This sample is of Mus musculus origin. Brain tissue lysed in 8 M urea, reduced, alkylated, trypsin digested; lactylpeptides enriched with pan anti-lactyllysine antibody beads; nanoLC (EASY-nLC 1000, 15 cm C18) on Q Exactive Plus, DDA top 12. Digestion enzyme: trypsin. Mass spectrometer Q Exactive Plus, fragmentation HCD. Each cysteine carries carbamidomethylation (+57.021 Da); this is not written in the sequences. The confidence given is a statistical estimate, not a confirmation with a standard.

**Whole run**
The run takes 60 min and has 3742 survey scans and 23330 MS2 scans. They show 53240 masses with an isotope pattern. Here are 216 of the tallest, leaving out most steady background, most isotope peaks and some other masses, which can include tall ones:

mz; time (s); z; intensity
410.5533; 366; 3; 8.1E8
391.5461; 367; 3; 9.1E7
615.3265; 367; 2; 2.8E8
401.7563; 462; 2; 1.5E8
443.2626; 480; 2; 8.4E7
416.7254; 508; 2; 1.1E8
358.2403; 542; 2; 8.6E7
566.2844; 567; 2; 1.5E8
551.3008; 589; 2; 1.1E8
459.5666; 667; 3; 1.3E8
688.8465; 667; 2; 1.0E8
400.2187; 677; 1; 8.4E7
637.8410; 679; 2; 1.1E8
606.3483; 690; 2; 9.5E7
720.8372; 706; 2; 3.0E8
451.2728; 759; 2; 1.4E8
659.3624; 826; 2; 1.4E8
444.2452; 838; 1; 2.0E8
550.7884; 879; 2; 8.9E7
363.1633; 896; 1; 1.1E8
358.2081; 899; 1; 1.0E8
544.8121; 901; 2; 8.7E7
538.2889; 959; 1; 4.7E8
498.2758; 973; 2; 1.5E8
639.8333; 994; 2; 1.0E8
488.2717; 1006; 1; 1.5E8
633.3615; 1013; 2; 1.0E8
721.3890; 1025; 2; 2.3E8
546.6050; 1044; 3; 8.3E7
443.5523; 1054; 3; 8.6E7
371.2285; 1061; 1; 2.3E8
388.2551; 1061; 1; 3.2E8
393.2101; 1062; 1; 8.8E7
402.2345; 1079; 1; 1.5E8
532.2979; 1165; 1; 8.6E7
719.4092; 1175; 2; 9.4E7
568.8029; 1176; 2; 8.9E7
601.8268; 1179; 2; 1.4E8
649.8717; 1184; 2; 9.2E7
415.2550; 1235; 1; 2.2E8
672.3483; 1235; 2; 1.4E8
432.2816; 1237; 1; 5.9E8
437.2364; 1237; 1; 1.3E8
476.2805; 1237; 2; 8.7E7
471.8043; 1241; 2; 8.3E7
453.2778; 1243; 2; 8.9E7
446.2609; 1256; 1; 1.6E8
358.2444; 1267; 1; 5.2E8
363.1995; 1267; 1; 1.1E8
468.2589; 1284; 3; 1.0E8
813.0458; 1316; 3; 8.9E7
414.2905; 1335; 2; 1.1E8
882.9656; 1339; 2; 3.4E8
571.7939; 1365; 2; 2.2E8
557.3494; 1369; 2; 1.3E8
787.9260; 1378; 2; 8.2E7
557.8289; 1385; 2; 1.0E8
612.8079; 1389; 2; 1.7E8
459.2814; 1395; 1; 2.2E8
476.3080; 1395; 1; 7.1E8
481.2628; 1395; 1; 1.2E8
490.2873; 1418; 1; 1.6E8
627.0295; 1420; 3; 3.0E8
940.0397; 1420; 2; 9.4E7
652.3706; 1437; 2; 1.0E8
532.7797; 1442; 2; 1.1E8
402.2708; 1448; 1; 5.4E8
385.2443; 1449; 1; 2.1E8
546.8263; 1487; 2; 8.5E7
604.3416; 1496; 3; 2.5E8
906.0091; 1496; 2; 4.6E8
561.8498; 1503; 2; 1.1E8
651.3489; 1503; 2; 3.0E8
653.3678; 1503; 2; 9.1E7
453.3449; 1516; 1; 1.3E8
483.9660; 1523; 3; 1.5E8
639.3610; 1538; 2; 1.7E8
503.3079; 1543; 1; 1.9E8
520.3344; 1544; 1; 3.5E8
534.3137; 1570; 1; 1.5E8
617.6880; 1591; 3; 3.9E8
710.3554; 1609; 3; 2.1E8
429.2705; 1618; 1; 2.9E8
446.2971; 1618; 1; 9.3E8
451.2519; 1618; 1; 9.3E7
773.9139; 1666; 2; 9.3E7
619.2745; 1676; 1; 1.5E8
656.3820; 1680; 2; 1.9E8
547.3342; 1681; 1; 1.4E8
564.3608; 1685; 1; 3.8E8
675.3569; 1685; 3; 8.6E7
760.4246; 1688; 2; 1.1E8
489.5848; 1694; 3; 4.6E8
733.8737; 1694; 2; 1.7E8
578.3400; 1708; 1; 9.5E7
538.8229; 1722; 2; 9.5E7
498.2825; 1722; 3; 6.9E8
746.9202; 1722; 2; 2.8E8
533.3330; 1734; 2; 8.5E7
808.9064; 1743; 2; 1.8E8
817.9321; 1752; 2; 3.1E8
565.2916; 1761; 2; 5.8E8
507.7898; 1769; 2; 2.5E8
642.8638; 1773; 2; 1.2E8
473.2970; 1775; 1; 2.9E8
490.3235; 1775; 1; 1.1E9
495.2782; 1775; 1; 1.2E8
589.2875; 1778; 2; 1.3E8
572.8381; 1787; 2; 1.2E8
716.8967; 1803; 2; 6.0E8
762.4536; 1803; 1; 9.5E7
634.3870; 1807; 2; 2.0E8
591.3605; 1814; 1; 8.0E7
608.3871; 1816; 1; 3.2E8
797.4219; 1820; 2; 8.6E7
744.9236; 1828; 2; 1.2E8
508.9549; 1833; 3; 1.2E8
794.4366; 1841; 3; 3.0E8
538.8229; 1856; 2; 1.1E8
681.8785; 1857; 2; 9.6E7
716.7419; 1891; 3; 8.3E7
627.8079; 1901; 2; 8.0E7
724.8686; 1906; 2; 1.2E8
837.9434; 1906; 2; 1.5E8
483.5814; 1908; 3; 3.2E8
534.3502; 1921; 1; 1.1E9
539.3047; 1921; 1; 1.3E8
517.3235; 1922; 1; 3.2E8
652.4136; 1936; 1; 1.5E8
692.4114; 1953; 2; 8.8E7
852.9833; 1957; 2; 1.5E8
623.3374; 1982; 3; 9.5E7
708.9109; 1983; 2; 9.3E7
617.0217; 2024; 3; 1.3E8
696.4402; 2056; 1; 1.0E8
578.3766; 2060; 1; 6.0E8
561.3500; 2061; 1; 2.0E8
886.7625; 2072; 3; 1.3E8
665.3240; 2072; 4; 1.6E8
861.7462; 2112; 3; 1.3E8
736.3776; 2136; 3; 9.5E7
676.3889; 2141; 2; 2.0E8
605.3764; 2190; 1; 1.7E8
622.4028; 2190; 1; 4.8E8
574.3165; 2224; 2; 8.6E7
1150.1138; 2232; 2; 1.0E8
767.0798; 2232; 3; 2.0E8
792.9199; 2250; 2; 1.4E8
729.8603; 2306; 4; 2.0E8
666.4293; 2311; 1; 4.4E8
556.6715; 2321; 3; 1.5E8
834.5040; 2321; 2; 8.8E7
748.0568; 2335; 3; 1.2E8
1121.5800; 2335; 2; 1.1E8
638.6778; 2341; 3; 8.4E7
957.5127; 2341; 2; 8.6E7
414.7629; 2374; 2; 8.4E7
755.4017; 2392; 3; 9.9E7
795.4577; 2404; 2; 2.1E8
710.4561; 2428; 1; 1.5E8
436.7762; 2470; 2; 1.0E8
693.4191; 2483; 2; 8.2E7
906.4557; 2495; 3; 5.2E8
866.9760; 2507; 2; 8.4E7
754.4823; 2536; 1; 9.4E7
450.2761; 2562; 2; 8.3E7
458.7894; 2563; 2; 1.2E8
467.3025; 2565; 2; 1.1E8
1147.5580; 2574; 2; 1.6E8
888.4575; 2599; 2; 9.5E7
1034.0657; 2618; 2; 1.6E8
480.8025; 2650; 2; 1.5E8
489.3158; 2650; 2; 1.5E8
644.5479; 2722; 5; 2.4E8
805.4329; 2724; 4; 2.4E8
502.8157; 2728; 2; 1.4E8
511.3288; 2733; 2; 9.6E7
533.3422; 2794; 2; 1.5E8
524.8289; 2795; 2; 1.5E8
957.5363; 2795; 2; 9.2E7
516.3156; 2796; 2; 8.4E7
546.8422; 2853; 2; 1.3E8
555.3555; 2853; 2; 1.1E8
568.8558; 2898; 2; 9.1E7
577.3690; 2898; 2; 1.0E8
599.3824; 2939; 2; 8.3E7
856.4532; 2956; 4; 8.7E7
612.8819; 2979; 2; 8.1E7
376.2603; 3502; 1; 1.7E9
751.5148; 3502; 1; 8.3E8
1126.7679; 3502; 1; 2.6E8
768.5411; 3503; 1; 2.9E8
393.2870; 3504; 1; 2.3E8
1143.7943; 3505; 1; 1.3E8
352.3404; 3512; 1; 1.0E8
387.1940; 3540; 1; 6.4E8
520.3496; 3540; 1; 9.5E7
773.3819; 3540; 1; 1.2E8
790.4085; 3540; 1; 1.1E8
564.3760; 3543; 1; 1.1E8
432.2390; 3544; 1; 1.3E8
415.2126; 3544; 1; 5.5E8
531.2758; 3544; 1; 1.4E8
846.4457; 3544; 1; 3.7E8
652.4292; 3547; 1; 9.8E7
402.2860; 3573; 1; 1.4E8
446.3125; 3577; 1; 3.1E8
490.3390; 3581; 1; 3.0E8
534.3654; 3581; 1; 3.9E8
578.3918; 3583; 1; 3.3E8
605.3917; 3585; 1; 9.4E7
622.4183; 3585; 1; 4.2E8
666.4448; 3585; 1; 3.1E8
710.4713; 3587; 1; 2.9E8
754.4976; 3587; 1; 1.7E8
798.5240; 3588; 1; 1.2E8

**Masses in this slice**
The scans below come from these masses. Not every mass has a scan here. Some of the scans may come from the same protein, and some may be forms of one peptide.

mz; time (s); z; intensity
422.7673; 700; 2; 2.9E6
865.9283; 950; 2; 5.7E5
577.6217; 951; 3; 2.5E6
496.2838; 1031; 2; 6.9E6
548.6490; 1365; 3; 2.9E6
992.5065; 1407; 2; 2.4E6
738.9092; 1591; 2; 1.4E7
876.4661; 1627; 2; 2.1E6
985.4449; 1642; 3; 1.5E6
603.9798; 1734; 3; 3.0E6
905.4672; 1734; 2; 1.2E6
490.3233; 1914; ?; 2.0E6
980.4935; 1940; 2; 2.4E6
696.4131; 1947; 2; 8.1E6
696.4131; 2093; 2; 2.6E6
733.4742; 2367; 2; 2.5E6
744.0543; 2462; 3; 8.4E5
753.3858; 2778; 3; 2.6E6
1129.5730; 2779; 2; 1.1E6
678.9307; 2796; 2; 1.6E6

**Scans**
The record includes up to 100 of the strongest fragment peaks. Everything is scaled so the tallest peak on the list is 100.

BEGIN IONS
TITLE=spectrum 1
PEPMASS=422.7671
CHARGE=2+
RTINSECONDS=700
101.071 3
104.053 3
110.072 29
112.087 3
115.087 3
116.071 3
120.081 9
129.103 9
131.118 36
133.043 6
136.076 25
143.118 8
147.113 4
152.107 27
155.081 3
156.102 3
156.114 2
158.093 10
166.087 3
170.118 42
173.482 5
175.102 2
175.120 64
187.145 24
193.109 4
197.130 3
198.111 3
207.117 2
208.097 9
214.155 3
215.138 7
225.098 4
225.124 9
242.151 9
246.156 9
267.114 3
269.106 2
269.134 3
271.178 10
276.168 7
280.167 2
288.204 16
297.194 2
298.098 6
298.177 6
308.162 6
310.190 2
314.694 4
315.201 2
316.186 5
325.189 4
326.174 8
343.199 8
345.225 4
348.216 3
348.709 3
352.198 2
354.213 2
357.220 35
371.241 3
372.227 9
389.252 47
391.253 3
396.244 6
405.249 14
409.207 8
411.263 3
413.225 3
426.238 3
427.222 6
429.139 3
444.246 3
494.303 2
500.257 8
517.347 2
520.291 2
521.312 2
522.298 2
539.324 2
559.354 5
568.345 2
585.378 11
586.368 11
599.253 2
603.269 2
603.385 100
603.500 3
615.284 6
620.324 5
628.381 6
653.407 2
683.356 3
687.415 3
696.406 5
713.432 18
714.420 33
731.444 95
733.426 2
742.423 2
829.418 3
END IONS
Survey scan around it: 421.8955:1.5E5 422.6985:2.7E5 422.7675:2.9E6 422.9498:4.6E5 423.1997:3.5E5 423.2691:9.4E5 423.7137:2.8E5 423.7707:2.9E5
Putative peptide: LQITLTR
Chance of being right: 0.80
Also possible: something else, probability 0.20
Interpreted peaks:
y_5+: 603.385
y_6+: 731.444
y_1+: 175.120
y_3+: 389.252
y_6-H2O++: 357.220
y_6-NH3+: 714.420
int. IT-CO: 187.145
y_6-H2O+: 713.432
y_5-H2O+: 585.378
y_1-NH3+: 158.093
b_2+: 242.151
b_2-NH3+: 225.124
y_3-NH3+: 372.227
int. QIT: 343.199
int. IT: 215.138
y_2+: 276.168
int. TLT-H2O: 298.177
int. TLT: 316.186
int. QIT-H2O: 325.189
imm(R-NH3): 112.087
a_2+: 214.155
int. IT-H2O: 197.130
y_3-H2O+: 371.241
imm(Q): 101.071

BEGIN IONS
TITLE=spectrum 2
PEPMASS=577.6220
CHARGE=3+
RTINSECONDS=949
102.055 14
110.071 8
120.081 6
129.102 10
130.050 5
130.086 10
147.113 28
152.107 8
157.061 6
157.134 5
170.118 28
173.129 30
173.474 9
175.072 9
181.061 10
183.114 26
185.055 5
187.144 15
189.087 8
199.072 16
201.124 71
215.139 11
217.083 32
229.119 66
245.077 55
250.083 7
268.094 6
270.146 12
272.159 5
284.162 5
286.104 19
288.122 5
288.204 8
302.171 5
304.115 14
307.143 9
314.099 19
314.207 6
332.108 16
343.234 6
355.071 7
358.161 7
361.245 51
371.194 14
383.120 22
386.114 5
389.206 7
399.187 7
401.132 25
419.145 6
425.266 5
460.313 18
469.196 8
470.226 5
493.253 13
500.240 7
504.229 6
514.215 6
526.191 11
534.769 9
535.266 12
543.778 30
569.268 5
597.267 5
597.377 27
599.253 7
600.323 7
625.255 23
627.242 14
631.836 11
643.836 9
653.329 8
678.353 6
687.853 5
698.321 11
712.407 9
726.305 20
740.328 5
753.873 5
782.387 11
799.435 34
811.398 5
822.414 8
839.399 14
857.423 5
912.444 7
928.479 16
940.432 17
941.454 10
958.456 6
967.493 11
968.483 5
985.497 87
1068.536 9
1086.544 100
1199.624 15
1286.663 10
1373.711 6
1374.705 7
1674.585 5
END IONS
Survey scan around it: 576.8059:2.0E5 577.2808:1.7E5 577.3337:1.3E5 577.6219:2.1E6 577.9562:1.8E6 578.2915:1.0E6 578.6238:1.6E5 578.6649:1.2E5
Putative peptide: IDESSLTGESDHVK[hydroxyisobutyryl]K
Chance of being right: 0.90
Interpreted peaks:
y_9+: 1086.544
y_8+: 985.497
a_2+: 201.124
b_2+: 229.119
int. DE: 245.077
y_2+: 361.245
y_6+: 799.435
int. ES: 217.083
y_9++: 543.778
y_1+: 147.113
y_4+: 597.377
int. DES-H2O: 314.099
int. ESS-H2O: 286.104
y_3+: 460.313
int. DES: 332.108
y_7+: 928.479
int. ES-H2O: 199.072
int. LT-CO: 187.144
y_10+: 1199.624
imm(E): 102.055
int. ESS: 304.115
y_8++: 493.253
y_9-NH3++: 535.266
y_8-H2O+: 967.493
int. LT: 215.139
y_1-NH3+: 130.086
y_11+: 1286.663
y_1-H2O+: 129.102
y_11++: 643.836
y_9-H2O++: 534.769
int. SS: 175.072
y_5+: 712.407
y_9-H2O+: 1068.536
imm(H): 110.071
int. ES-CO: 189.087
y_12+ iso1: 1374.705
y_10++: 600.323
int. SSLT: 389.206
b_3+: 358.161
int. DESS: 419.145
int. SS-H2O: 157.061
b_5-H2O+: 514.215
y_2-H2O+: 343.234
y_12-H2O++: 678.353
int. VK[hydroxyisobutyryl]: 314.207
y_12+: 1373.711
y_8-NH3+: 968.483
int. SLT: 302.171
int. TGE: 288.122
int. LTG: 272.159
int. SLT-H2O: 284.162

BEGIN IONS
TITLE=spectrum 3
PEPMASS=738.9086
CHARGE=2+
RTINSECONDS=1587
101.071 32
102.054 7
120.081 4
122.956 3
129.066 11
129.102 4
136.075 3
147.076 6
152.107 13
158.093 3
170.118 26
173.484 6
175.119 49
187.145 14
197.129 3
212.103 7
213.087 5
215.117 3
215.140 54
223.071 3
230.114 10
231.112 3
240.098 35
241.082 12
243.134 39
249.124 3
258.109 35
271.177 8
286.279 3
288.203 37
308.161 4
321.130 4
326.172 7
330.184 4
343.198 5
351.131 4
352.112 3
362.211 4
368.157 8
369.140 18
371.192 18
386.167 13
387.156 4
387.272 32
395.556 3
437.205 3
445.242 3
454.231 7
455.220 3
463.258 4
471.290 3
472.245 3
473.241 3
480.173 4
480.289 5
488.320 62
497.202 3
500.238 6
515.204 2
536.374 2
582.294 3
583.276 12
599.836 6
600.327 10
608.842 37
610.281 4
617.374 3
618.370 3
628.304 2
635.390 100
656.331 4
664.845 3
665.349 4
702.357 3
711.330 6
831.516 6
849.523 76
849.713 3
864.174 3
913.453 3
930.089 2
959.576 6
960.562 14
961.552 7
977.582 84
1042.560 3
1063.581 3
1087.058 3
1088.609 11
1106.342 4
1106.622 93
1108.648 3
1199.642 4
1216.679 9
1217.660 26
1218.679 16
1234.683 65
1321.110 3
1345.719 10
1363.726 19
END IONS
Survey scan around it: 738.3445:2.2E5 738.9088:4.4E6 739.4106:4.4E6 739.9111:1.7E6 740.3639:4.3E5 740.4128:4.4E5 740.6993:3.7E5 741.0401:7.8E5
Putative peptide: IEQEQK[hydroxyisobutyryl]FTVIR
Chance of being right: 0.90
Interpreted peaks:
y_5+: 635.390
y_8+: 1106.622
y_7+: 977.582
y_6+: 849.523
y_9+: 1234.683
y_4+: 488.320
a_2+: 215.140
y_1+: 175.119
b_2+: 243.134
y_9-H2O++: 608.842
y_2+: 288.203
int. EQ-H2O: 240.098
int. EQ: 258.109
imm(Q): 101.071
y_3+: 387.272
y_9-NH3+: 1217.660
y_10+: 1363.726
b_3+: 371.192
y_7-NH3+: 960.562
int. QEQ: 386.167
y_8-H2O+: 1088.609
int. EQ-CO: 230.114
y_10-H2O+: 1345.719
y_9-H2O+: 1216.679
y_2-NH3+: 271.177
int. QEQ-H2O: 368.157
imm(E): 102.054
b_4+: 500.238
y_7-H2O+: 959.576
y_6-H2O+: 831.516
a_3+: 343.198
y_7-H2O++: 480.289
imm(F): 120.081
int. K[hydroxyisobutyryl]F: 362.211
b_5-H2O+: 610.281
int. K[hydroxyisobutyryl]FT: 463.258
int. K[hydroxyisobutyryl]FT-H2O: 445.242
a_4+: 472.245
y_1-NH3+: 158.093
y_5-H2O+: 617.374
y_4-NH3+: 471.290
int. FT: 249.124
int. FT-H2O: 231.112

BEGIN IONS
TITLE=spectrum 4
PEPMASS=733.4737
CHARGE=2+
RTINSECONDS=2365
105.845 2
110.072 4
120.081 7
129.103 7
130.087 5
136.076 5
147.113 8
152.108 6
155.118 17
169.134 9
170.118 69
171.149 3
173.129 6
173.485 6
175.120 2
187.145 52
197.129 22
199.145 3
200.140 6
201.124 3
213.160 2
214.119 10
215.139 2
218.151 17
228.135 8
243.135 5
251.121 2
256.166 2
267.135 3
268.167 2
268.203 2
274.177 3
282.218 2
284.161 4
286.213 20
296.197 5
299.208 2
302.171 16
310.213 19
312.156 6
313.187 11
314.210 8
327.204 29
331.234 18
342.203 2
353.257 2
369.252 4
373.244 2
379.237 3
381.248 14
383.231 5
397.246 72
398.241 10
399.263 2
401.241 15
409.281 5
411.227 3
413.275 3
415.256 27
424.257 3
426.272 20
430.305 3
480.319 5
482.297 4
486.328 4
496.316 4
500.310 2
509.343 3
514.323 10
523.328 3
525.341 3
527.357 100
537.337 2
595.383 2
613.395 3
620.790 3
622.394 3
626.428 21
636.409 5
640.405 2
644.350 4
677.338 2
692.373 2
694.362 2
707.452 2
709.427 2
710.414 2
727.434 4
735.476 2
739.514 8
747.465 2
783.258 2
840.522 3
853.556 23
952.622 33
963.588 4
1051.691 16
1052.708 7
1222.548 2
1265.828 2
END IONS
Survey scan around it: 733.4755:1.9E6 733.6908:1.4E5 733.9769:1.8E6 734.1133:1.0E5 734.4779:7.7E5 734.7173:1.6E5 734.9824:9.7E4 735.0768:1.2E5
Putative peptide: LSK[hydroxyisobutyryl]VVNIVPVIAK
Chance of being right: 0.90
Interpreted peaks:
y_5+: 527.357
b_3-H2O+: 397.246
y_9+: 952.622
int. VNI: 327.204
b_3+: 415.256
y_8+: 853.556
int. VP: 197.129
y_6+: 626.428
int. VVNI: 426.272
int. IVP: 310.213
y_3+: 331.234
y_2+: 218.151
int. SK[hydroxyisobutyryl]: 302.171
y_10+: 1051.691
int. SK[hydroxyisobutyryl]V: 401.241
int. PVIA: 381.248
int. VVN: 313.187
int. VN: 214.119
b_4+: 514.323
int. VP-CO: 169.134
y_1+: 147.113
int. NI: 228.135
y_7+: 739.514
y_3-NH3+: 314.210
y_1-H2O+: 129.103
y_2-H2O+: 200.140
a_2+: 173.129
int. VPV: 296.197
int. SK[hydroxyisobutyryl]V-H2O: 383.231
int. IVPV: 409.281
y_1-NH3+: 130.087
int. SK[hydroxyisobutyryl]-H2O: 284.161
a_4+: 486.328
b_4-H2O+: 496.316
b_6+: 727.434
int. NIVP: 424.257
b_7+: 840.522
int. VV: 199.145
b_5+: 613.395
y_4+: 430.305
b_2+: 201.124
int. VV-CO: 171.149
int. SK[hydroxyisobutyryl]-CO: 274.177
y_4-NH3+: 413.275
int. SK[hydroxyisobutyryl]VV: 500.310
b_6-H2O+: 709.427
b_6-NH3+: 710.414
y_11+: 1265.828
b_5-H2O+: 595.383
int. IV: 213.160

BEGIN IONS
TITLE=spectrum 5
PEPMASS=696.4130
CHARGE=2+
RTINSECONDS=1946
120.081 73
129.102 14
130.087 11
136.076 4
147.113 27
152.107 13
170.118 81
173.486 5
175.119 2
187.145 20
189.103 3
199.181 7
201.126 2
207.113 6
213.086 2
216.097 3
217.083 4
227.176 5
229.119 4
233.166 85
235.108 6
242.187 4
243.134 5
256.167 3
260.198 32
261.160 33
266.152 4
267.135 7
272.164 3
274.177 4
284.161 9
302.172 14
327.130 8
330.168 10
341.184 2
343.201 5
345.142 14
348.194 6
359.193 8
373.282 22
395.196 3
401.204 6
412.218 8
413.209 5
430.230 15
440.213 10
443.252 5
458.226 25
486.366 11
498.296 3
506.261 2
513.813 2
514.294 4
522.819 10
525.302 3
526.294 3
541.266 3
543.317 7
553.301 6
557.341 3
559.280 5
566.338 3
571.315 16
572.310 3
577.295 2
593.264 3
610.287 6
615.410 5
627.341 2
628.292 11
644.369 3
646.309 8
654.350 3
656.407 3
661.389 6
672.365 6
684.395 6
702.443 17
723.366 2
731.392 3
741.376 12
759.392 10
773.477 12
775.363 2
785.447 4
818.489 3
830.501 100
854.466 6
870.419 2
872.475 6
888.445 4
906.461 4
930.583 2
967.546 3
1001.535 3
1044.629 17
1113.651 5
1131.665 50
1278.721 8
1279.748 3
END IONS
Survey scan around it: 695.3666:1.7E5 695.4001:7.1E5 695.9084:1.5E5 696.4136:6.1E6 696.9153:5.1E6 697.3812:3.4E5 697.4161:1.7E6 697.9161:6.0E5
Putative peptide: IFSK[hydroxyisobutyryl]GASEIILK
Chance of being right: 0.45
Also possible: LFSK[hydroxyisobutyryl]GASEILLK, probability 0.45
Interpreted peaks (best match):
y_8+: 830.501
a_2+: 233.166
imm(F): 120.081
y_10+: 1131.665
b_2+: 261.160
y_2+: 260.198
y_1+: 147.113
y_3+: 373.282
y_9+: 1044.629
y_6+: 702.443
int. SK[hydroxyisobutyryl]GA: 430.230
int. GASE: 345.142
int. SK[hydroxyisobutyryl]: 302.172
y_1-H2O+: 129.102
y_7+: 773.477
y_4+: 486.366
y_1-NH3+: 130.087
y_9++: 522.819
int. SEI: 330.168
int. SK[hydroxyisobutyryl]-H2O: 284.161
int. SK[hydroxyisobutyryl]G: 359.193
y_11+: 1278.721
int. II-CO: 199.181
int. FS: 235.108
b_3+: 348.194
int. FS-CO: 207.113
int. ASEI: 401.204
b_6-H2O+: 672.365
int. SEII: 443.252
y_5+: 615.410
int. EI: 243.134
int. II: 227.176
int. K[hydroxyisobutyryl]GA: 343.201
y_10-H2O+: 1113.651
int. SK[hydroxyisobutyryl]-CO: 274.177
b_8-H2O+: 888.445
b_8+: 906.461
y_2-H2O+: 242.187
int. SE: 217.083
b_9-H2O+: 1001.535
y_10++: 566.338
int. GAS: 216.097
int. SK[hydroxyisobutyryl]G-H2O: 341.184
int. FSK[hydroxyisobutyryl]G: 506.261
y_9-H2O++: 513.813

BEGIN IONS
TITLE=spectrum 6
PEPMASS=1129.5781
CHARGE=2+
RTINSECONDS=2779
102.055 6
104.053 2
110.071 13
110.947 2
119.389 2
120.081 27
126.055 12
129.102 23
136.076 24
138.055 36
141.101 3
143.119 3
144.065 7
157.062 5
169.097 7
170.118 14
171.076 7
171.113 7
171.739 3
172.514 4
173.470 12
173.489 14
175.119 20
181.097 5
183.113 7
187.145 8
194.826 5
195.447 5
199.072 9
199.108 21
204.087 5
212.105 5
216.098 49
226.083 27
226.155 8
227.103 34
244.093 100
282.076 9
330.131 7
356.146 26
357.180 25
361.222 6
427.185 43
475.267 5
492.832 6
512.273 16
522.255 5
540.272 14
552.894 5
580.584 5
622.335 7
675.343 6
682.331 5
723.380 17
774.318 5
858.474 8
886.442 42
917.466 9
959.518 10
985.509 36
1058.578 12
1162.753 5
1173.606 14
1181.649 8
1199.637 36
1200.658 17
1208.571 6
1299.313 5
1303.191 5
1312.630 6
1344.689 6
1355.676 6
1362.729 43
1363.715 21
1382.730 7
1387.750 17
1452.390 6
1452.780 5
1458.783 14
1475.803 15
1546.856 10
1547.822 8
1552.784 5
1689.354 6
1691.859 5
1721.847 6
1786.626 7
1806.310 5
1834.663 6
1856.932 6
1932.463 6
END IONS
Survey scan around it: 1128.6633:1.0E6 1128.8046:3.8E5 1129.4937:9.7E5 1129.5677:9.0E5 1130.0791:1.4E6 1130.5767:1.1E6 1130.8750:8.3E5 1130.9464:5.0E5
Putative peptide: NEIPEEALYK[hydroxyisobutyryl]VYTFNSVR
Chance of being right: 0.90
Interpreted peaks:
b_2+: 244.093
a_2+: 216.098
y_10+: 1362.729
int. PEEA: 427.185
y_7+: 886.442
y_9+: 1199.637
y_8+: 985.509
int. PE: 227.103
b_2-H2O+: 226.083
imm(F): 120.081
int. PEE: 356.146
b_3+: 357.180
imm(Y): 136.076
int. PE-CO: 199.108
y_1+: 175.119
y_6+: 723.380
y_11+: 1475.803
int. PEEAL: 540.272
y_11-NH3+: 1458.783
y_12+: 1546.856
y_9-H2O+: 1181.649
y_5+: 622.335
int. EEA: 330.131
imm(E): 102.055
y_3+: 361.222
b_11-NH3+: 1355.676
y_10-H2O+: 1344.689
y_4+: 475.267

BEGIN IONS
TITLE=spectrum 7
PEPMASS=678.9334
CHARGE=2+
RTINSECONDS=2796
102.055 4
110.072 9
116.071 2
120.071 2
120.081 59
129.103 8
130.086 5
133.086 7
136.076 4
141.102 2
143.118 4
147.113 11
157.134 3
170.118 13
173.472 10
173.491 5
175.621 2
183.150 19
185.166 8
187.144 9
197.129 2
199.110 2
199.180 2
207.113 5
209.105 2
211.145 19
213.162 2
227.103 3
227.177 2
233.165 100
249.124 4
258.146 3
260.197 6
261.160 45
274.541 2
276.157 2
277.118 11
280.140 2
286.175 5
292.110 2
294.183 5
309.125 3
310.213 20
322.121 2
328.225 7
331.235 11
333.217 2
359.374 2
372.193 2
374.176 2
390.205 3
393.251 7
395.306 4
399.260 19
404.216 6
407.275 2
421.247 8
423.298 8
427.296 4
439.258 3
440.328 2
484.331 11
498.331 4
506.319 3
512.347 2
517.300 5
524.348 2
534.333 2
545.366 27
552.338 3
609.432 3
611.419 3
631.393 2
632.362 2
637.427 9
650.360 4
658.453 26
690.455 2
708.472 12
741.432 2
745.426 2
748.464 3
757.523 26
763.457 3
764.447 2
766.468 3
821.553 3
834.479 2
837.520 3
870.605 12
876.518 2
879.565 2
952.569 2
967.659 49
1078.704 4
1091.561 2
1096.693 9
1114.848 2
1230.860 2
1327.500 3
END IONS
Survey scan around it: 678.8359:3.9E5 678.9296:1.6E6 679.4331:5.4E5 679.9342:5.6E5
Putative peptide: LFEPLVIK[hydroxyisobutyryl]ALK
Chance of being right: 0.90
Interpreted peaks:
a_2+: 233.165
imm(F): 120.081
y_8+: 967.659
b_2+: 261.160
y_4+: 545.366
y_5+: 658.453
y_6+: 757.523
int. PLV: 310.213
int. PL: 211.145
int. IK[hydroxyisobutyryl]A: 399.260
int. PL-CO: 183.150
int. PLVIK[hydroxyisobutyryl]A: 708.472
y_7+: 870.605
y_1+: 147.113
y_3+: 331.235
int. FE: 277.118
y_8++: 484.331
y_9+: 1096.693
int. PLVIK[hydroxyisobutyryl]: 637.427
int. LV-CO: 185.166
y_1-H2O+: 129.103
int. PLVI: 423.298
int. IK[hydroxyisobutyryl]: 328.225
y_2+: 260.197
y_1-NH3+: 130.086
int. K[hydroxyisobutyryl]A: 286.175
int. FE-CO: 249.124
y_7-NH3++: 427.296
int. VIK[hydroxyisobutyryl]A: 498.331
imm(E): 102.055
b_3+: 390.205
int. EPLV: 439.258
int. EP: 227.103
int. LV: 213.162
int. EP-CO: 199.110
int. IK[hydroxyisobutyryl]AL: 512.347
b_3-H2O+: 372.193

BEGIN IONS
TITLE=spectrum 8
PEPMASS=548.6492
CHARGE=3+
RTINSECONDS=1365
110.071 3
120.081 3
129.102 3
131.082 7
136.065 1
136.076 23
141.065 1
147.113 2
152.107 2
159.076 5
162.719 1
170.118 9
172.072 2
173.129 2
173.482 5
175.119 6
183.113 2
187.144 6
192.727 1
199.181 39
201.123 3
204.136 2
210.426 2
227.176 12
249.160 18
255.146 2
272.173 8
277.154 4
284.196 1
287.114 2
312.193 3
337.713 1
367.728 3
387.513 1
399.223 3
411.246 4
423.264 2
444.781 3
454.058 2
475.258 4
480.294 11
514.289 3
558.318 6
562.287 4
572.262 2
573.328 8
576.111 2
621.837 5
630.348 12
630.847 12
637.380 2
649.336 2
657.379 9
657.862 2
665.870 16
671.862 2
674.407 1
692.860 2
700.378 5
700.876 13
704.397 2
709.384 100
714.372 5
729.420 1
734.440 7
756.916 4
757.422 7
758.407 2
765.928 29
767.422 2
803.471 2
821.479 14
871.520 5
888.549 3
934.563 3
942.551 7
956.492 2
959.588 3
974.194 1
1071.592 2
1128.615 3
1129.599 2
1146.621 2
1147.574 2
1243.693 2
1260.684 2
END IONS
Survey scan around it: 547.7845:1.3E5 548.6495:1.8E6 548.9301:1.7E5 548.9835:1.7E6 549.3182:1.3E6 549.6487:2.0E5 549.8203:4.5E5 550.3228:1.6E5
Putative peptide: ILSANGEAK[hydroxyisobutyryl]VFRPR
Chance of being right: 0.90
Interpreted peaks:
y_12++: 709.384
a_2+: 199.181
y_13++: 765.928
y_11++: 665.870
y_12-NH3++: 700.876
y_10++ iso1: 630.847
y_10++: 630.348
b_2+: 227.176
y_7++: 480.294
y_5-NH3+: 657.379
y_2+: 272.173
y_9++: 573.328
y_13-NH3++: 757.422
y_7-NH3+: 942.551
int. SA-CO: 131.082
y_4-NH3+: 558.318
y_1+: 175.119
y_12-H2O++: 700.378
y_6-NH3+: 871.520
y_10-NH3++: 621.837
int. SA: 159.076
y_3-NH3+: 411.246
y_13-H2O++: 756.916
y_9-NH3+: 1128.615
y_6+: 888.549
int. LS: 201.123
y_6++: 444.781
imm(F): 120.081
y_7+: 959.588
int. EAK[hydroxyisobutyryl]V: 514.289
y_2-NH3+: 255.146
int. NG: 172.072
int. LS-H2O: 183.113
int. LS-CO: 173.129
y_8-NH3+: 1071.592
int. SA-H2O: 141.065
y_5+: 674.407
y_5++: 337.713

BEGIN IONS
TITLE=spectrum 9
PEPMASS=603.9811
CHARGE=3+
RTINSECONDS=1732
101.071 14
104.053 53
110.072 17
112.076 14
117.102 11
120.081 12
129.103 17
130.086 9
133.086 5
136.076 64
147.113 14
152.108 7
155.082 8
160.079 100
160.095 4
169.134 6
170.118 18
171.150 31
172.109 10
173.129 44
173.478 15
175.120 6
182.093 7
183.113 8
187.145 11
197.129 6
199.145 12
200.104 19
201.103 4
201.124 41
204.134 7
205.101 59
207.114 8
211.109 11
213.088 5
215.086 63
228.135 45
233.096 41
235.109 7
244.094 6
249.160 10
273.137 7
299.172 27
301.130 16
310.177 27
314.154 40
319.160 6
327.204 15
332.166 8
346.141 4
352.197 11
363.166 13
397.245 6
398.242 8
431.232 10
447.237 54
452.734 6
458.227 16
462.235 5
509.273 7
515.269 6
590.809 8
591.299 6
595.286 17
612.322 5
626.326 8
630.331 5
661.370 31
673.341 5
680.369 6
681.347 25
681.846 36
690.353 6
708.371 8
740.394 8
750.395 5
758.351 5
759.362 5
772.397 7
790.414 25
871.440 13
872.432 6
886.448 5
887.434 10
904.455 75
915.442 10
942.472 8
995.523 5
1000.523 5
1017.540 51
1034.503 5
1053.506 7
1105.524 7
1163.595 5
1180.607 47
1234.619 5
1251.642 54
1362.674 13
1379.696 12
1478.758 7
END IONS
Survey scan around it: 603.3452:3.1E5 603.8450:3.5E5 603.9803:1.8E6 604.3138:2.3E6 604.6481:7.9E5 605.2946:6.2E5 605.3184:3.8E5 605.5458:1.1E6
Putative peptide: MTVVQAYINEK[hydroxyisobutyryl]HYK
Chance of being right: 0.90
Interpreted peaks:
y_6+: 904.455
imm(Y): 136.076
b_2-H2O+: 215.086
a_2+: 205.101
y_3+: 447.237
y_9+: 1251.642
imm(M): 104.053
y_7+: 1017.540
y_8+: 1180.607
int. VQ: 228.135
int. TV-CO: 173.129
int. TV: 201.124
b_2+: 233.096
b_3-H2O+: 314.154
y_10-NH3++: 681.846
int. VV-CO: 171.150
y_4+: 661.370
int. VQA: 299.172
y_2+: 310.177
y_5+: 790.414
y_10-H2O++: 681.347
int. QA: 200.104
y_1-H2O+: 129.103
int. NEK[hydroxyisobutyryl]H: 595.286
imm(H): 110.072
int. HY: 301.130
int. NEK[hydroxyisobutyryl]: 458.227
int. VVQ: 327.204
y_1+: 147.113
imm(Q): 101.071
y_10-NH3+: 1362.674
int. QAY: 363.166
int. VV: 199.145
y_10+: 1379.696
int. K[hydroxyisobutyryl]H: 352.197
y_6-NH3+: 887.434
b_4+: 431.232
int. QA-CO: 172.109
y_1-NH3+: 130.086
b_3+: 332.166
int. VVQA: 398.242
int. TV-H2O: 183.113
int. AY-CO: 207.114
y_9++: 626.326
y_8++: 590.809
y_5-H2O+: 772.397
y_7++: 509.273
int. AY: 235.109
int. HY-CO: 273.137
y_11+: 1478.758
y_10++: 690.353
int. NE: 244.094
y_6++: 452.734
b_6-H2O+: 612.322
b_6+: 630.331
y_7-NH3+: 1000.523
y_6-H2O+: 886.448
y_9-NH3+: 1234.619
b_11-H2O++: 673.341
int. VQAY: 462.235

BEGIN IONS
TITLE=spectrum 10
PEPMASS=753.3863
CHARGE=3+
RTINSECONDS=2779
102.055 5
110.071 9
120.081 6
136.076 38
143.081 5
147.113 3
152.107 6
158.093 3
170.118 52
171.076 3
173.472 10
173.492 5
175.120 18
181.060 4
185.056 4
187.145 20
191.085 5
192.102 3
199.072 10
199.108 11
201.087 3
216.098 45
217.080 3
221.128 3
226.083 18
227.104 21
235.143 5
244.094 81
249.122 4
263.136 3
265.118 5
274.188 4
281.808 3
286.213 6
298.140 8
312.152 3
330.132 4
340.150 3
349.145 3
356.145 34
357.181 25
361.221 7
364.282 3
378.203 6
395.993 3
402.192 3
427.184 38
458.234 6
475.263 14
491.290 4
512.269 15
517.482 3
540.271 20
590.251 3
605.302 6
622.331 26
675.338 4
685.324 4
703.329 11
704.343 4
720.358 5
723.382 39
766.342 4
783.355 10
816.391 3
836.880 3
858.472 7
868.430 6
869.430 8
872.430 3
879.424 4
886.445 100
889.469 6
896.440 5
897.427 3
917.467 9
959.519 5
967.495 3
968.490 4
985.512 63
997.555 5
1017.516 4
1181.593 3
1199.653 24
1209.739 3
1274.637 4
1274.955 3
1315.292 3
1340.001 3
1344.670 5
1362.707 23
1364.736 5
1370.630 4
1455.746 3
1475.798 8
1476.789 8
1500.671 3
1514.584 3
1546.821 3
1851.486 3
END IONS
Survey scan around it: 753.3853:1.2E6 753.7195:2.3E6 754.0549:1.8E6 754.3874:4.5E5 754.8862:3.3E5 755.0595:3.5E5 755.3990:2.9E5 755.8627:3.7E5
Same neutral mass as scan 6, in a different charge state and at about the same time. The peaks in common include scan 6's y_4+, y_5+, y_6+, y_7+, y_8+, y_9+, y_10+ and y_11+.
Putative peptide: NEIPEEALYK[hydroxyisobutyryl]VYTFNSVR
Chance of being right: 0.90
Interpreted peaks:
y_7+: 886.445
b_2+: 244.094
y_8+: 985.512
a_2+: 216.098
y_6+: 723.382
imm(Y): 136.076
int. PEEA: 427.184
int. PEE: 356.145
y_5+: 622.331
b_3+: 357.181
y_9+: 1199.653
y_10+: 1362.707
int. PE: 227.104
int. PEEAL: 540.271
b_2-H2O+: 226.083
y_1+: 175.120
y_4+: 475.263
int. PE-CO: 199.108
int. PEEALY: 703.329
b_7+: 783.355
y_11+ iso1: 1476.789
y_11+: 1475.798
y_3+: 361.221
y_7-H2O+: 868.430
y_4-NH3+: 458.234
imm(F): 120.081
int. YK[hydroxyisobutyryl]: 378.203
y_5-NH3+: 605.302
b_8+: 896.440
int. YT: 265.118
imm(E): 102.055
b_8-NH3+: 879.424
int. LYK[hydroxyisobutyryl]: 491.290
y_8-NH3+: 968.490
y_2+: 274.188
int. EEA: 330.132
int. EA: 201.087
y_1-NH3+: 158.093
b_3-NH3+: 340.150
y_12+: 1546.821
y_8-H2O+: 967.495

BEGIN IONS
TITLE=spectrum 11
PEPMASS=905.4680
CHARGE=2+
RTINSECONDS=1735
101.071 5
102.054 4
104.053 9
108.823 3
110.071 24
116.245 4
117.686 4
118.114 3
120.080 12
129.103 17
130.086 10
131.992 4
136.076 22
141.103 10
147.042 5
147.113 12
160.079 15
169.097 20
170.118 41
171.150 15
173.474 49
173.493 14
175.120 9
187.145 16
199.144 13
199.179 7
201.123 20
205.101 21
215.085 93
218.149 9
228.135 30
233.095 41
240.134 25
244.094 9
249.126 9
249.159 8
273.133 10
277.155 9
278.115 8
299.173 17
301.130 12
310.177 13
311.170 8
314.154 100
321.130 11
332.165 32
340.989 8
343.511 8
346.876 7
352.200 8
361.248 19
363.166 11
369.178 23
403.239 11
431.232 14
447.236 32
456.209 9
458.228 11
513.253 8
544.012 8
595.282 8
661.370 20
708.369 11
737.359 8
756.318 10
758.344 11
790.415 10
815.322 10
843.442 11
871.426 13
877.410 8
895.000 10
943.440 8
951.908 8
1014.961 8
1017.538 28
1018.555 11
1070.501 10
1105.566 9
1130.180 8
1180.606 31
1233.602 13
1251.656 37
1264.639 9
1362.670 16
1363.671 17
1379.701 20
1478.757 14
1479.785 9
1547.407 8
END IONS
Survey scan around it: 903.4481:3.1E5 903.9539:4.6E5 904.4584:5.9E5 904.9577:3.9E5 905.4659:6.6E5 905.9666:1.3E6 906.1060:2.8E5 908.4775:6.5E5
Same neutral mass as scan 9, in a different charge state and at about the same time. Shared peaks include that scan's y_3+, y_4+, y_5+, y_7+, y_8+, y_9+, y_10+ and y_11+.
Putative peptide: MTVVQAYINEK[hydroxyisobutyryl]HYK
Chance of being right: 0.90
Interpreted peaks:
b_3-H2O+: 314.154
b_2-H2O+: 215.085
b_2+: 233.095
y_9+: 1251.656
b_3+: 332.165
y_3+: 447.236
y_8+: 1180.606
int. VQ: 228.135
y_7+: 1017.538
imm(H): 110.071
imm(Y): 136.076
a_2+: 205.101
int. TV: 201.123
y_10+: 1379.701
y_4+: 661.370
y_1-H2O+: 129.103
y_10-NH3+ iso1: 1363.671
int. VQA: 299.173
y_10-NH3+: 1362.670
int. VV-CO: 171.150
b_4+: 431.232
y_11+: 1478.757
int. VV: 199.144
y_2+: 310.177
int. HY: 301.130
y_1+: 147.113
a_4+: 403.239
int. QAY: 363.166
int. NEK[hydroxyisobutyryl]: 458.228
y_5+: 790.415
y_1-NH3+: 130.086
int. HY-CO: 273.133
int. YI: 277.155
imm(M): 104.053
int. NE: 244.094
int. K[hydroxyisobutyryl]H: 352.200
int. NEK[hydroxyisobutyryl]H: 595.282
int. YI-CO: 249.159
imm(Q): 101.071
imm(E): 102.054

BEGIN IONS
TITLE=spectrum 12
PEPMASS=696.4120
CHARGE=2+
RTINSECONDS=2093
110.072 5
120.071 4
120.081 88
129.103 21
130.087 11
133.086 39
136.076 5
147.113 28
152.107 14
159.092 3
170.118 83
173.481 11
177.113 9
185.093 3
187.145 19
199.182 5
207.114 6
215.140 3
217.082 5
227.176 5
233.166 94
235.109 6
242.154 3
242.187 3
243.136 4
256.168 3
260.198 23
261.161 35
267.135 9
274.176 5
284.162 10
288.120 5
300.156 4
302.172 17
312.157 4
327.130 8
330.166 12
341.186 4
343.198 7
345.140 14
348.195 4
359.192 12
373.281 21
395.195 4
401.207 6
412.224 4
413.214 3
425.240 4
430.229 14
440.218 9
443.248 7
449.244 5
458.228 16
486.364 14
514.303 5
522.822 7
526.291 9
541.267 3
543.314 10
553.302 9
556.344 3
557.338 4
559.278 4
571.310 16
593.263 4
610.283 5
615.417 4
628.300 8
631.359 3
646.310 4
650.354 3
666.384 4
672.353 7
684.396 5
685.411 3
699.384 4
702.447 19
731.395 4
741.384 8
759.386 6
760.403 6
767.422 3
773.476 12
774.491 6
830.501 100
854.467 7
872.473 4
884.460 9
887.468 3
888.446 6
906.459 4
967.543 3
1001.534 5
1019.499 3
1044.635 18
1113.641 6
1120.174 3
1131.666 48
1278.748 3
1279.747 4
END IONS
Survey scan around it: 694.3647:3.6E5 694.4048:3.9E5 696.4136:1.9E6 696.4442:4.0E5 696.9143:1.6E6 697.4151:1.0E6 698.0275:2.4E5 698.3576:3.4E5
Putative peptide: IFSK[hydroxyisobutyryl]GASEIILK
Chance of being right: 0.45
Also possible: LFSK[hydroxyisobutyryl]GASEILLK, probability 0.45
Interpreted peaks (best match):
y_8+: 830.501
a_2+: 233.166
imm(F): 120.081
y_10+: 1131.666
b_2+: 261.161
y_1+: 147.113
y_2+: 260.198
y_1-H2O+: 129.103
y_3+: 373.281
y_6+: 702.447
y_9+: 1044.635
int. SK[hydroxyisobutyryl]: 302.172
int. GASE: 345.140
int. SK[hydroxyisobutyryl]GA: 430.229
y_4+: 486.364
int. SK[hydroxyisobutyryl]G: 359.192
y_7+: 773.476
int. SEI: 330.166
y_1-NH3+: 130.087
int. SK[hydroxyisobutyryl]-H2O: 284.162
y_9++: 522.822
int. SEII: 443.248
int. K[hydroxyisobutyryl]GA: 343.198
b_8-H2O+: 888.446
int. FS-CO: 207.114
y_10-H2O+: 1113.641
int. FS: 235.109
int. ASEI: 401.207
int. ASE: 288.120
int. II-CO: 199.182
b_9-H2O+: 1001.534
int. SK[hydroxyisobutyryl]-CO: 274.176
y_9-NH3++: 514.303
int. II: 227.176
int. SE: 217.082
int. FSK[hydroxyisobutyryl]: 449.244
int. EI: 243.136
y_5+: 615.417
b_3+: 348.195
y_10-H2O++: 557.338
y_11+ iso1: 1279.747
b_8+: 906.459
int. SEI-H2O: 312.157
int. SK[hydroxyisobutyryl]G-H2O: 341.186
int. EI-CO: 215.140
y_11-NH3++: 631.359
y_11+: 1278.748
y_6-NH3+: 685.411
y_2-H2O+: 242.187

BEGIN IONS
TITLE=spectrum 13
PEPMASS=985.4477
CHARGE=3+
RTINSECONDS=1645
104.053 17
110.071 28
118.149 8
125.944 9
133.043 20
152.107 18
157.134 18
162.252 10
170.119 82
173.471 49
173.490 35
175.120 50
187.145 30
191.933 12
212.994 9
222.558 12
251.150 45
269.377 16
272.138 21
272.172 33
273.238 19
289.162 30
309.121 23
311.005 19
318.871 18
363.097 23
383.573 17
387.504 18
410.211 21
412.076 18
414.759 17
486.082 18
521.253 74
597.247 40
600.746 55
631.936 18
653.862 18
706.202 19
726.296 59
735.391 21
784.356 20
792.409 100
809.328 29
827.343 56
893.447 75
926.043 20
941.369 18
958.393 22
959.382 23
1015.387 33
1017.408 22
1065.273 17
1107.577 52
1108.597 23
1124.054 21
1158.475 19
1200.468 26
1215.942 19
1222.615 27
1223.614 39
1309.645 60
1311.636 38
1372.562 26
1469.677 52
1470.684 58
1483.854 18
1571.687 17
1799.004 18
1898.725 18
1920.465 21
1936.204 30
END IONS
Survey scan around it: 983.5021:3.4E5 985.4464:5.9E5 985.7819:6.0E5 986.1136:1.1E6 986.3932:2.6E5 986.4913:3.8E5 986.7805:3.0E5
Putative peptide: HLDACETMGNATAICSDK[hydroxyisobutyryl]TGTLTMNR
Chance of being right: 0.90
Interpreted peaks:
y_7+: 792.409
y_8+: 893.447
y_4+: 521.253
y_11+: 1309.645
b_6+: 726.296
y_12+ iso1: 1470.684
b_7+: 827.343
b_11++: 600.746
y_9+: 1107.577
y_12+: 1469.677
y_1+: 175.120
b_2+: 251.150
b_5+: 597.247
y_10+ iso1: 1223.614
b_9+: 1015.387
y_2+: 289.162
b_7-H2O+: 809.328
imm(H): 110.071
y_10+: 1222.615
b_11+: 1200.468
b_13+: 1372.562
int. CSD: 363.097
b_8+: 958.393
y_2-NH3+: 272.138
y_6+: 735.391
imm(C(cam)): 133.043
imm(M): 104.053

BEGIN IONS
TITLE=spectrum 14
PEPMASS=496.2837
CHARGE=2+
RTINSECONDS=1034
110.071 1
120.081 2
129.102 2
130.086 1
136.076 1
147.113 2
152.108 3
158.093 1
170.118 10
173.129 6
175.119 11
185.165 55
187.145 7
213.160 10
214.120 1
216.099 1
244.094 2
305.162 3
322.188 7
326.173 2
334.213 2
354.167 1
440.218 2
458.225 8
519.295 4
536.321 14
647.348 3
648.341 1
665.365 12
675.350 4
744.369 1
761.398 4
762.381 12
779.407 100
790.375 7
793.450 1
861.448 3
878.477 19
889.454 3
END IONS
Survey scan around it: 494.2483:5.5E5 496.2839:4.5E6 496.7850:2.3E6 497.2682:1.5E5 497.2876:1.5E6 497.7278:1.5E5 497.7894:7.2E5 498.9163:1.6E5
Putative peptide: LVNEK[hydroxyisobutyryl]FR
Chance of being right: 0.90
Interpreted peaks:
y_5+: 779.407
a_2+: 185.165
y_6+: 878.477
y_3+: 536.321
y_4+: 665.365
y_5-NH3+: 762.381
y_1+: 175.119
b_2+: 213.160
int. NEK[hydroxyisobutyryl]: 458.225
y_2+: 322.188
y_3-NH3+: 519.295
y_5-H2O+: 761.398
y_2-NH3+: 305.162
y_6-NH3+: 861.448
y_4-H2O+: 647.348
int. NE: 244.094
imm(F): 120.081
int. NEK[hydroxyisobutyryl]-H2O: 440.218
int. NE-CO: 216.099
y_1-NH3+: 158.093
int. VN: 214.120
y_4-NH3+: 648.341

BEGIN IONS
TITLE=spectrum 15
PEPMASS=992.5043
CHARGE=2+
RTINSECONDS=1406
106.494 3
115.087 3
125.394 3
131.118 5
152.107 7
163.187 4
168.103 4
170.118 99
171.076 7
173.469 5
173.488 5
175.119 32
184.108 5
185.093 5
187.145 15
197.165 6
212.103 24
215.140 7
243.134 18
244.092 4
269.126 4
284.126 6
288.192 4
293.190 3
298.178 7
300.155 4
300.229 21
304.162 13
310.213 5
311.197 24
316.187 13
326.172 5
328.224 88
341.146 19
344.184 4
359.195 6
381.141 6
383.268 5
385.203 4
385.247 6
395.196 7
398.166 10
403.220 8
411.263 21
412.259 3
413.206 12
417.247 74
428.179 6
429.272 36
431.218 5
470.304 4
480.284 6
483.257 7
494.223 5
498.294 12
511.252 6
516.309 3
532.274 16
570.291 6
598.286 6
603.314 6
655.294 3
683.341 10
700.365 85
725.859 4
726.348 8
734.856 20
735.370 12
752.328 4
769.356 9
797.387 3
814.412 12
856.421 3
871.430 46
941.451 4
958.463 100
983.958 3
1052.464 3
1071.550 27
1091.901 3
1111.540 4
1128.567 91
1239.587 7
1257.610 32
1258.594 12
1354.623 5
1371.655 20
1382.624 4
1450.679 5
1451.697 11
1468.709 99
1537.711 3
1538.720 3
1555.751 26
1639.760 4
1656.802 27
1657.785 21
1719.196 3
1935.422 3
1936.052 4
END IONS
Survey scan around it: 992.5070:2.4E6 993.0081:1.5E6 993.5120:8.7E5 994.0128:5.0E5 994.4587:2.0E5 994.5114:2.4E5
Putative peptide: LK[hydroxyisobutyryl]TSPNEGLSGNPADLER
Chance of being right: 0.90
Interpreted peaks:
y_9+: 958.463
y_14+: 1468.709
y_11+: 1128.567
b_2+: 328.224
y_6+: 700.365
y_3+: 417.247
y_8+: 871.430
b_3+: 429.272
y_1+: 175.119
y_12+: 1257.610
y_10+: 1071.550
y_16+: 1656.802
y_15+: 1555.751
int. PN: 212.103
b_2-NH3+: 311.197
a_2+: 300.229
b_3-H2O+: 411.263
y_14++: 734.856
y_13+: 1371.655
int. PNE: 341.146
int. LE: 243.134
y_4+: 532.274
int. K[hydroxyisobutyryl]T: 316.187
y_2+: 304.162
b_4-H2O+: 498.294
y_7+: 814.412
int. PNEG: 398.166
y_6-NH3+: 683.341
y_14-NH3++: 726.348
int. K[hydroxyisobutyryl]TS: 403.220
int. K[hydroxyisobutyryl]T-H2O: 298.178
int. LE-CO: 215.140
int. SPNE: 428.179
y_5+: 603.314
int. PNEGLS: 598.286
int. PAD: 284.126
int. PNEGL: 511.252
int. SP: 185.093
y_13-NH3+: 1354.623
b_2-H2O+: 310.213
int. PN-CO: 184.108
y_16-NH3+: 1639.760
int. NE: 244.092
y_14-H2O++: 725.859
int. EGL: 300.155
int. K[hydroxyisobutyryl]T-CO: 288.192
y_11-NH3+: 1111.540
int. GNP: 269.126
y_15-NH3+: 1538.720
y_7-NH3+: 797.387
b_4+: 516.309

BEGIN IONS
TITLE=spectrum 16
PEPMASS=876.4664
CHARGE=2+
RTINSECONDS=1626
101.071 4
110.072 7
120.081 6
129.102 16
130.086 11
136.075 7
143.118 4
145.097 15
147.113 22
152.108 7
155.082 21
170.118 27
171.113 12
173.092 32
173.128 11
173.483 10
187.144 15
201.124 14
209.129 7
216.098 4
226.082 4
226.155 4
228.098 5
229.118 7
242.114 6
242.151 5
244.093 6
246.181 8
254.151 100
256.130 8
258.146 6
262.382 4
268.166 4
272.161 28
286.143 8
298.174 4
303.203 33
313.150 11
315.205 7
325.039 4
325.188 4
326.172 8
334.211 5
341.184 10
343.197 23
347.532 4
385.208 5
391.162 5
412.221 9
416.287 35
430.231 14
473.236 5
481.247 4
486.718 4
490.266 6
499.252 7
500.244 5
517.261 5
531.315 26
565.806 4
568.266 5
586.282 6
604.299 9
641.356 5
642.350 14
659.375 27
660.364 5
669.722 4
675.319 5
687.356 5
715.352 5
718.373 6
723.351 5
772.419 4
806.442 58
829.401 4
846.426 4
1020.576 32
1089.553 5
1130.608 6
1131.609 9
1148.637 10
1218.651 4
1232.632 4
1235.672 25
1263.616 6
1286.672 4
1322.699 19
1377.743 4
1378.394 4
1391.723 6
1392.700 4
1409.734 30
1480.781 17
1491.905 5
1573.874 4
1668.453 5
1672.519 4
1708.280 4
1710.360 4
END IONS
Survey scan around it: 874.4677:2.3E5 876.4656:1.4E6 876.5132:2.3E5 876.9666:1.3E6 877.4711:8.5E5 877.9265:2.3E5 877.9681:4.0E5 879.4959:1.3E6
Putative peptide: ATVASSSQK[hydroxyisobutyryl]FQDLGVK
Chance of being right: 0.90
Interpreted peaks:
b_3-H2O+: 254.151
y_7+: 806.442
y_4+: 416.287
y_3+: 303.203
y_8+: 1020.576
b_2+: 173.092
y_12+: 1409.734
b_3+: 272.161
y_6+: 659.375
y_5+: 531.315
y_10+: 1235.672
b_4+: 343.197
y_1+: 147.113
b_2-H2O+: 155.082
y_11+: 1322.699
y_1-H2O+: 129.102
a_2+: 145.097
int. TV: 201.124
y_6-NH3+: 642.350
b_5+: 430.231
int. VA: 171.113
y_1-NH3+: 130.086
int. TV-CO: 173.128
y_9+: 1148.637
b_5-H2O+: 412.221
y_9-NH3+: 1131.609
b_7+: 604.299
int. DLG: 286.143
y_2+: 246.181
int. DL: 229.118
b_6-H2O+: 499.252
a_4+: 315.205
int. QK[hydroxyisobutyryl]F: 490.266
imm(F): 120.081
b_7-H2O+: 586.282
int. VAS: 258.146
int. QD: 244.093
y_12-H2O+: 1391.723
int. DLGV: 385.208
b_6+: 517.261
int. FQD: 391.162
int. VA-CO: 143.118
int. SQ: 216.098
imm(Q): 101.071
y_12-NH3+: 1392.700
b_4-H2O+: 325.188

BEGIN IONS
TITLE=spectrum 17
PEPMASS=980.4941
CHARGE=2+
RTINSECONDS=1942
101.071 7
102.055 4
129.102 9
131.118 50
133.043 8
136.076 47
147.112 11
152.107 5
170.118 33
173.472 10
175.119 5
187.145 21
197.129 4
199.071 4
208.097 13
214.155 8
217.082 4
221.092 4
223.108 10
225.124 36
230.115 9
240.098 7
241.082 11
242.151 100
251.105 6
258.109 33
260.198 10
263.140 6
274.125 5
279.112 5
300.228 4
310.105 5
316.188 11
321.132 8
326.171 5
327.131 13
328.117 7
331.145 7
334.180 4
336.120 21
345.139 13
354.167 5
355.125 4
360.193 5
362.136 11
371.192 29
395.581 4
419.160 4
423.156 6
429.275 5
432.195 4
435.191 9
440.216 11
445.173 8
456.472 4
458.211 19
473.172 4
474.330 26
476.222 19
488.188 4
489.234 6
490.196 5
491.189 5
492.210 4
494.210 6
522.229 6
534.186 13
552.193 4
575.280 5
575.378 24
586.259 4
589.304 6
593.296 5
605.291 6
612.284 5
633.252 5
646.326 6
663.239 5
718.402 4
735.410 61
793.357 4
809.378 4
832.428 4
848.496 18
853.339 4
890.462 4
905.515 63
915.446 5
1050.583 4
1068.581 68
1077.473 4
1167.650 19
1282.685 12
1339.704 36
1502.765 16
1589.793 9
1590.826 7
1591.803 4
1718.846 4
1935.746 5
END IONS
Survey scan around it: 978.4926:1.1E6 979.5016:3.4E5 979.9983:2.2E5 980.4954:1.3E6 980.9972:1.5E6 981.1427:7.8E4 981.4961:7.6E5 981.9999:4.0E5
Putative peptide: IQESYGDVYGICTK[hydroxyisobutyryl]LK
Chance of being right: 0.90
Interpreted peaks:
b_2+: 242.151
y_8+: 1068.581
y_7+: 905.515
y_5+: 735.410
imm(Y): 136.076
y_11+: 1339.704
b_2-NH3+: 225.124
int. QE: 258.109
b_3+: 371.192
y_3+: 474.330
y_4+: 575.378
int. YGD: 336.120
y_9+: 1167.650
int. CTK[hydroxyisobutyryl]-H2O: 458.211
int. CTK[hydroxyisobutyryl]: 476.222
y_6+: 848.496
y_12+: 1502.765
int. QES: 345.139
int. QES-H2O: 327.131
y_10+: 1282.685
b_4-H2O+: 440.216
int. TK[hydroxyisobutyryl]: 316.188
y_1+: 147.112
y_2+: 260.198
int. SY-CO: 223.108
y_13+: 1589.793
int. QE-CO: 230.115
y_1-H2O+: 129.102
int. YGDV: 435.191
a_2+: 214.155
imm(C(cam)): 133.043
imm(Q): 101.071
int. QE-H2O: 240.098
int. GIC: 331.145
int. SY: 251.105
int. SYGD: 423.156
int. VY: 263.140
int. ICTK[hydroxyisobutyryl]: 589.304
int. YGIC: 494.210
y_15-NH3++: 915.446
int. IC: 274.125
int. TK[hydroxyisobutyryl]L: 429.275
b_3-NH3+: 354.167
int. ES-H2O: 199.071
imm(E): 102.055
int. YGI: 334.180
int. YG: 221.092
int. ES: 217.082
int. GICT: 432.195
y_14+: 1718.846

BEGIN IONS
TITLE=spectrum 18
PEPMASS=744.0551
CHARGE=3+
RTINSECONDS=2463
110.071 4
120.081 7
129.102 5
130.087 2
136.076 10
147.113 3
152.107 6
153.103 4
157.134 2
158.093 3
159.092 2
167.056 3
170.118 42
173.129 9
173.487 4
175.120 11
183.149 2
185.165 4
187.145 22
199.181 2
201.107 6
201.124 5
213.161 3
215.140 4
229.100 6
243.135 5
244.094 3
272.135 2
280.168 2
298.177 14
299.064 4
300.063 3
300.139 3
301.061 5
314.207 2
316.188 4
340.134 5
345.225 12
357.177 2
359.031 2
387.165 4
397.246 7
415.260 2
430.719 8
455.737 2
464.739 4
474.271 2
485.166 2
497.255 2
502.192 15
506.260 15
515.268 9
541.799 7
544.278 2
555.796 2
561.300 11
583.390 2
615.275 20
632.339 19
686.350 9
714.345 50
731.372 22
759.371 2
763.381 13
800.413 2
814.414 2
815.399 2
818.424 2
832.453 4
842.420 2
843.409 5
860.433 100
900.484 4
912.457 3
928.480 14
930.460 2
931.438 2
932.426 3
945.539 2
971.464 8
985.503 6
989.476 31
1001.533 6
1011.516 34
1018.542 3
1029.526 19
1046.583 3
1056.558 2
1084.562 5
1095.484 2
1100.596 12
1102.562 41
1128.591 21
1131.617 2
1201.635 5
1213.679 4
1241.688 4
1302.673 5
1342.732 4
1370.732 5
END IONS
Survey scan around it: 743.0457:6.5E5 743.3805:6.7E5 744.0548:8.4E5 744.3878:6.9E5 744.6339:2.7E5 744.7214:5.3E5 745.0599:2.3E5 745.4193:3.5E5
Putative peptide: DRDDIVK[hydroxyisobutyryl]TVIEPMASEGLR
Chance of being right: 0.90
Interpreted peaks:
y_8+: 860.433
b_6+: 714.345
y_10+: 1102.562
b_8-H2O+: 1011.516
y_9+: 989.476
b_9+: 1128.591
b_5+: 615.275
y_6+: 632.339
b_8+: 1029.526
b_8-H2O++: 506.260
b_4+: 502.192
int. K[hydroxyisobutyryl]T-H2O: 298.177
b_7+: 928.480
y_7+: 763.381
y_3+: 345.225
a_9+: 1100.596
y_5+: 561.300
y_1+: 175.120
a_6+: 686.350
int. TV-CO: 173.129
b_8++: 515.268
y_8++: 430.719
y_9-H2O+: 971.464
int. VK[hydroxyisobutyryl]T-H2O: 397.246
a_8+: 1001.533
int. PM-CO: 201.107
int. PM: 229.100
y_8-NH3+: 843.409
int. TV: 201.124
int. IE: 243.135
y_12+: 1302.673
y_11+: 1201.635
b_11+: 1370.732
y_10-H2O+: 1084.562
b_3+: 387.165
b_7++: 464.739
int. K[hydroxyisobutyryl]T: 316.188
int. IE-CO: 215.140
int. IV-CO: 185.165
a_11+: 1342.732
a_7+: 900.484
b_10+: 1241.688
a_10+: 1213.679
int. IV: 213.161
int. PMA: 300.139
y_1-NH3+: 158.093
y_4+: 474.271
int. VK[hydroxyisobutyryl]T: 415.260
y_8-H2O+: 842.420
b_9-H2O++: 555.796
b_4-NH3+: 485.166
int. VK[hydroxyisobutyryl]: 314.207
y_5-NH3+: 544.278
b_7-H2O++: 455.737
b_2+: 272.135

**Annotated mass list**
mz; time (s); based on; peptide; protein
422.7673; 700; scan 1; LQITLTR (uncertain); -
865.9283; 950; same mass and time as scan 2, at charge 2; IDESSLTGESDHVK[hydroxyisobutyryl]K; Atp2b1 (or a close relative)
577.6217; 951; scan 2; IDESSLTGESDHVK[hydroxyisobutyryl]K; Atp2b1 (or a close relative)
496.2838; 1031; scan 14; LVNEK[hydroxyisobutyryl]FR; Septin9
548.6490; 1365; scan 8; ILSANGEAK[hydroxyisobutyryl]VFRPR; Atp2b1
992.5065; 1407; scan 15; LK[hydroxyisobutyryl]TSPNEGLSGNPADLER; Atp2b1
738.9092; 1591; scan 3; IEQEQK[hydroxyisobutyryl]FTVIR; Atp2b1
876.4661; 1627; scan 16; ATVASSSQK[hydroxyisobutyryl]FQDLGVK; Septin9
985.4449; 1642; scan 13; HLDACETMGNATAICSDK[hydroxyisobutyryl]TGTLTMNR; Atp2b1 (or a close relative)
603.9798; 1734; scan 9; MTVVQAYINEK[hydroxyisobutyryl]HYK; Atp2b1
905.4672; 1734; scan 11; MTVVQAYINEK[hydroxyisobutyryl]HYK; Atp2b1
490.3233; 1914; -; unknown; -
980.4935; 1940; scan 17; IQESYGDVYGICTK[hydroxyisobutyryl]LK; Atp2b1
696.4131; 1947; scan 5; IFSK[hydroxyisobutyryl]GASEIILK (I or L uncertain); Atp2b1
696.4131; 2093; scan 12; IFSK[hydroxyisobutyryl]GASEIILK (I or L uncertain); Atp2b1
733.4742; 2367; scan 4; LSK[hydroxyisobutyryl]VVNIVPVIAK; Septin9
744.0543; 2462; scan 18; DRDDIVK[hydroxyisobutyryl]TVIEPMASEGLR; Atp2b1
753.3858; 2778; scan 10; NEIPEEALYK[hydroxyisobutyryl]VYTFNSVR; Atp2b1
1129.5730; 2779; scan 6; NEIPEEALYK[hydroxyisobutyryl]VYTFNSVR; Atp2b1
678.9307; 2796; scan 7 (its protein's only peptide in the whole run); LFEPLVIK[hydroxyisobutyryl]ALK; Htt (rests on one peptide)

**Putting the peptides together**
- Scans 2, 3, 5, 6, 8, 9, 10, 11, 12, 13, 15, 17 and 18: 10 peptides of Plasma membrane calcium-transporting ATPase 1 (Atp2b1, G5E829). These scans cover residues 49-80, 188-198, 238-252, 459-498, 565-582, 598-609 and 614-646 of its 1220 residues. 2 of the peptides could also come from a close relative.
- Scans 4, 14 and 16: 3 peptides of Septin-9 (Septin9, Q80UG5). These scans cover residues 54-69, 431-443 and 484-490 of its 583 residues.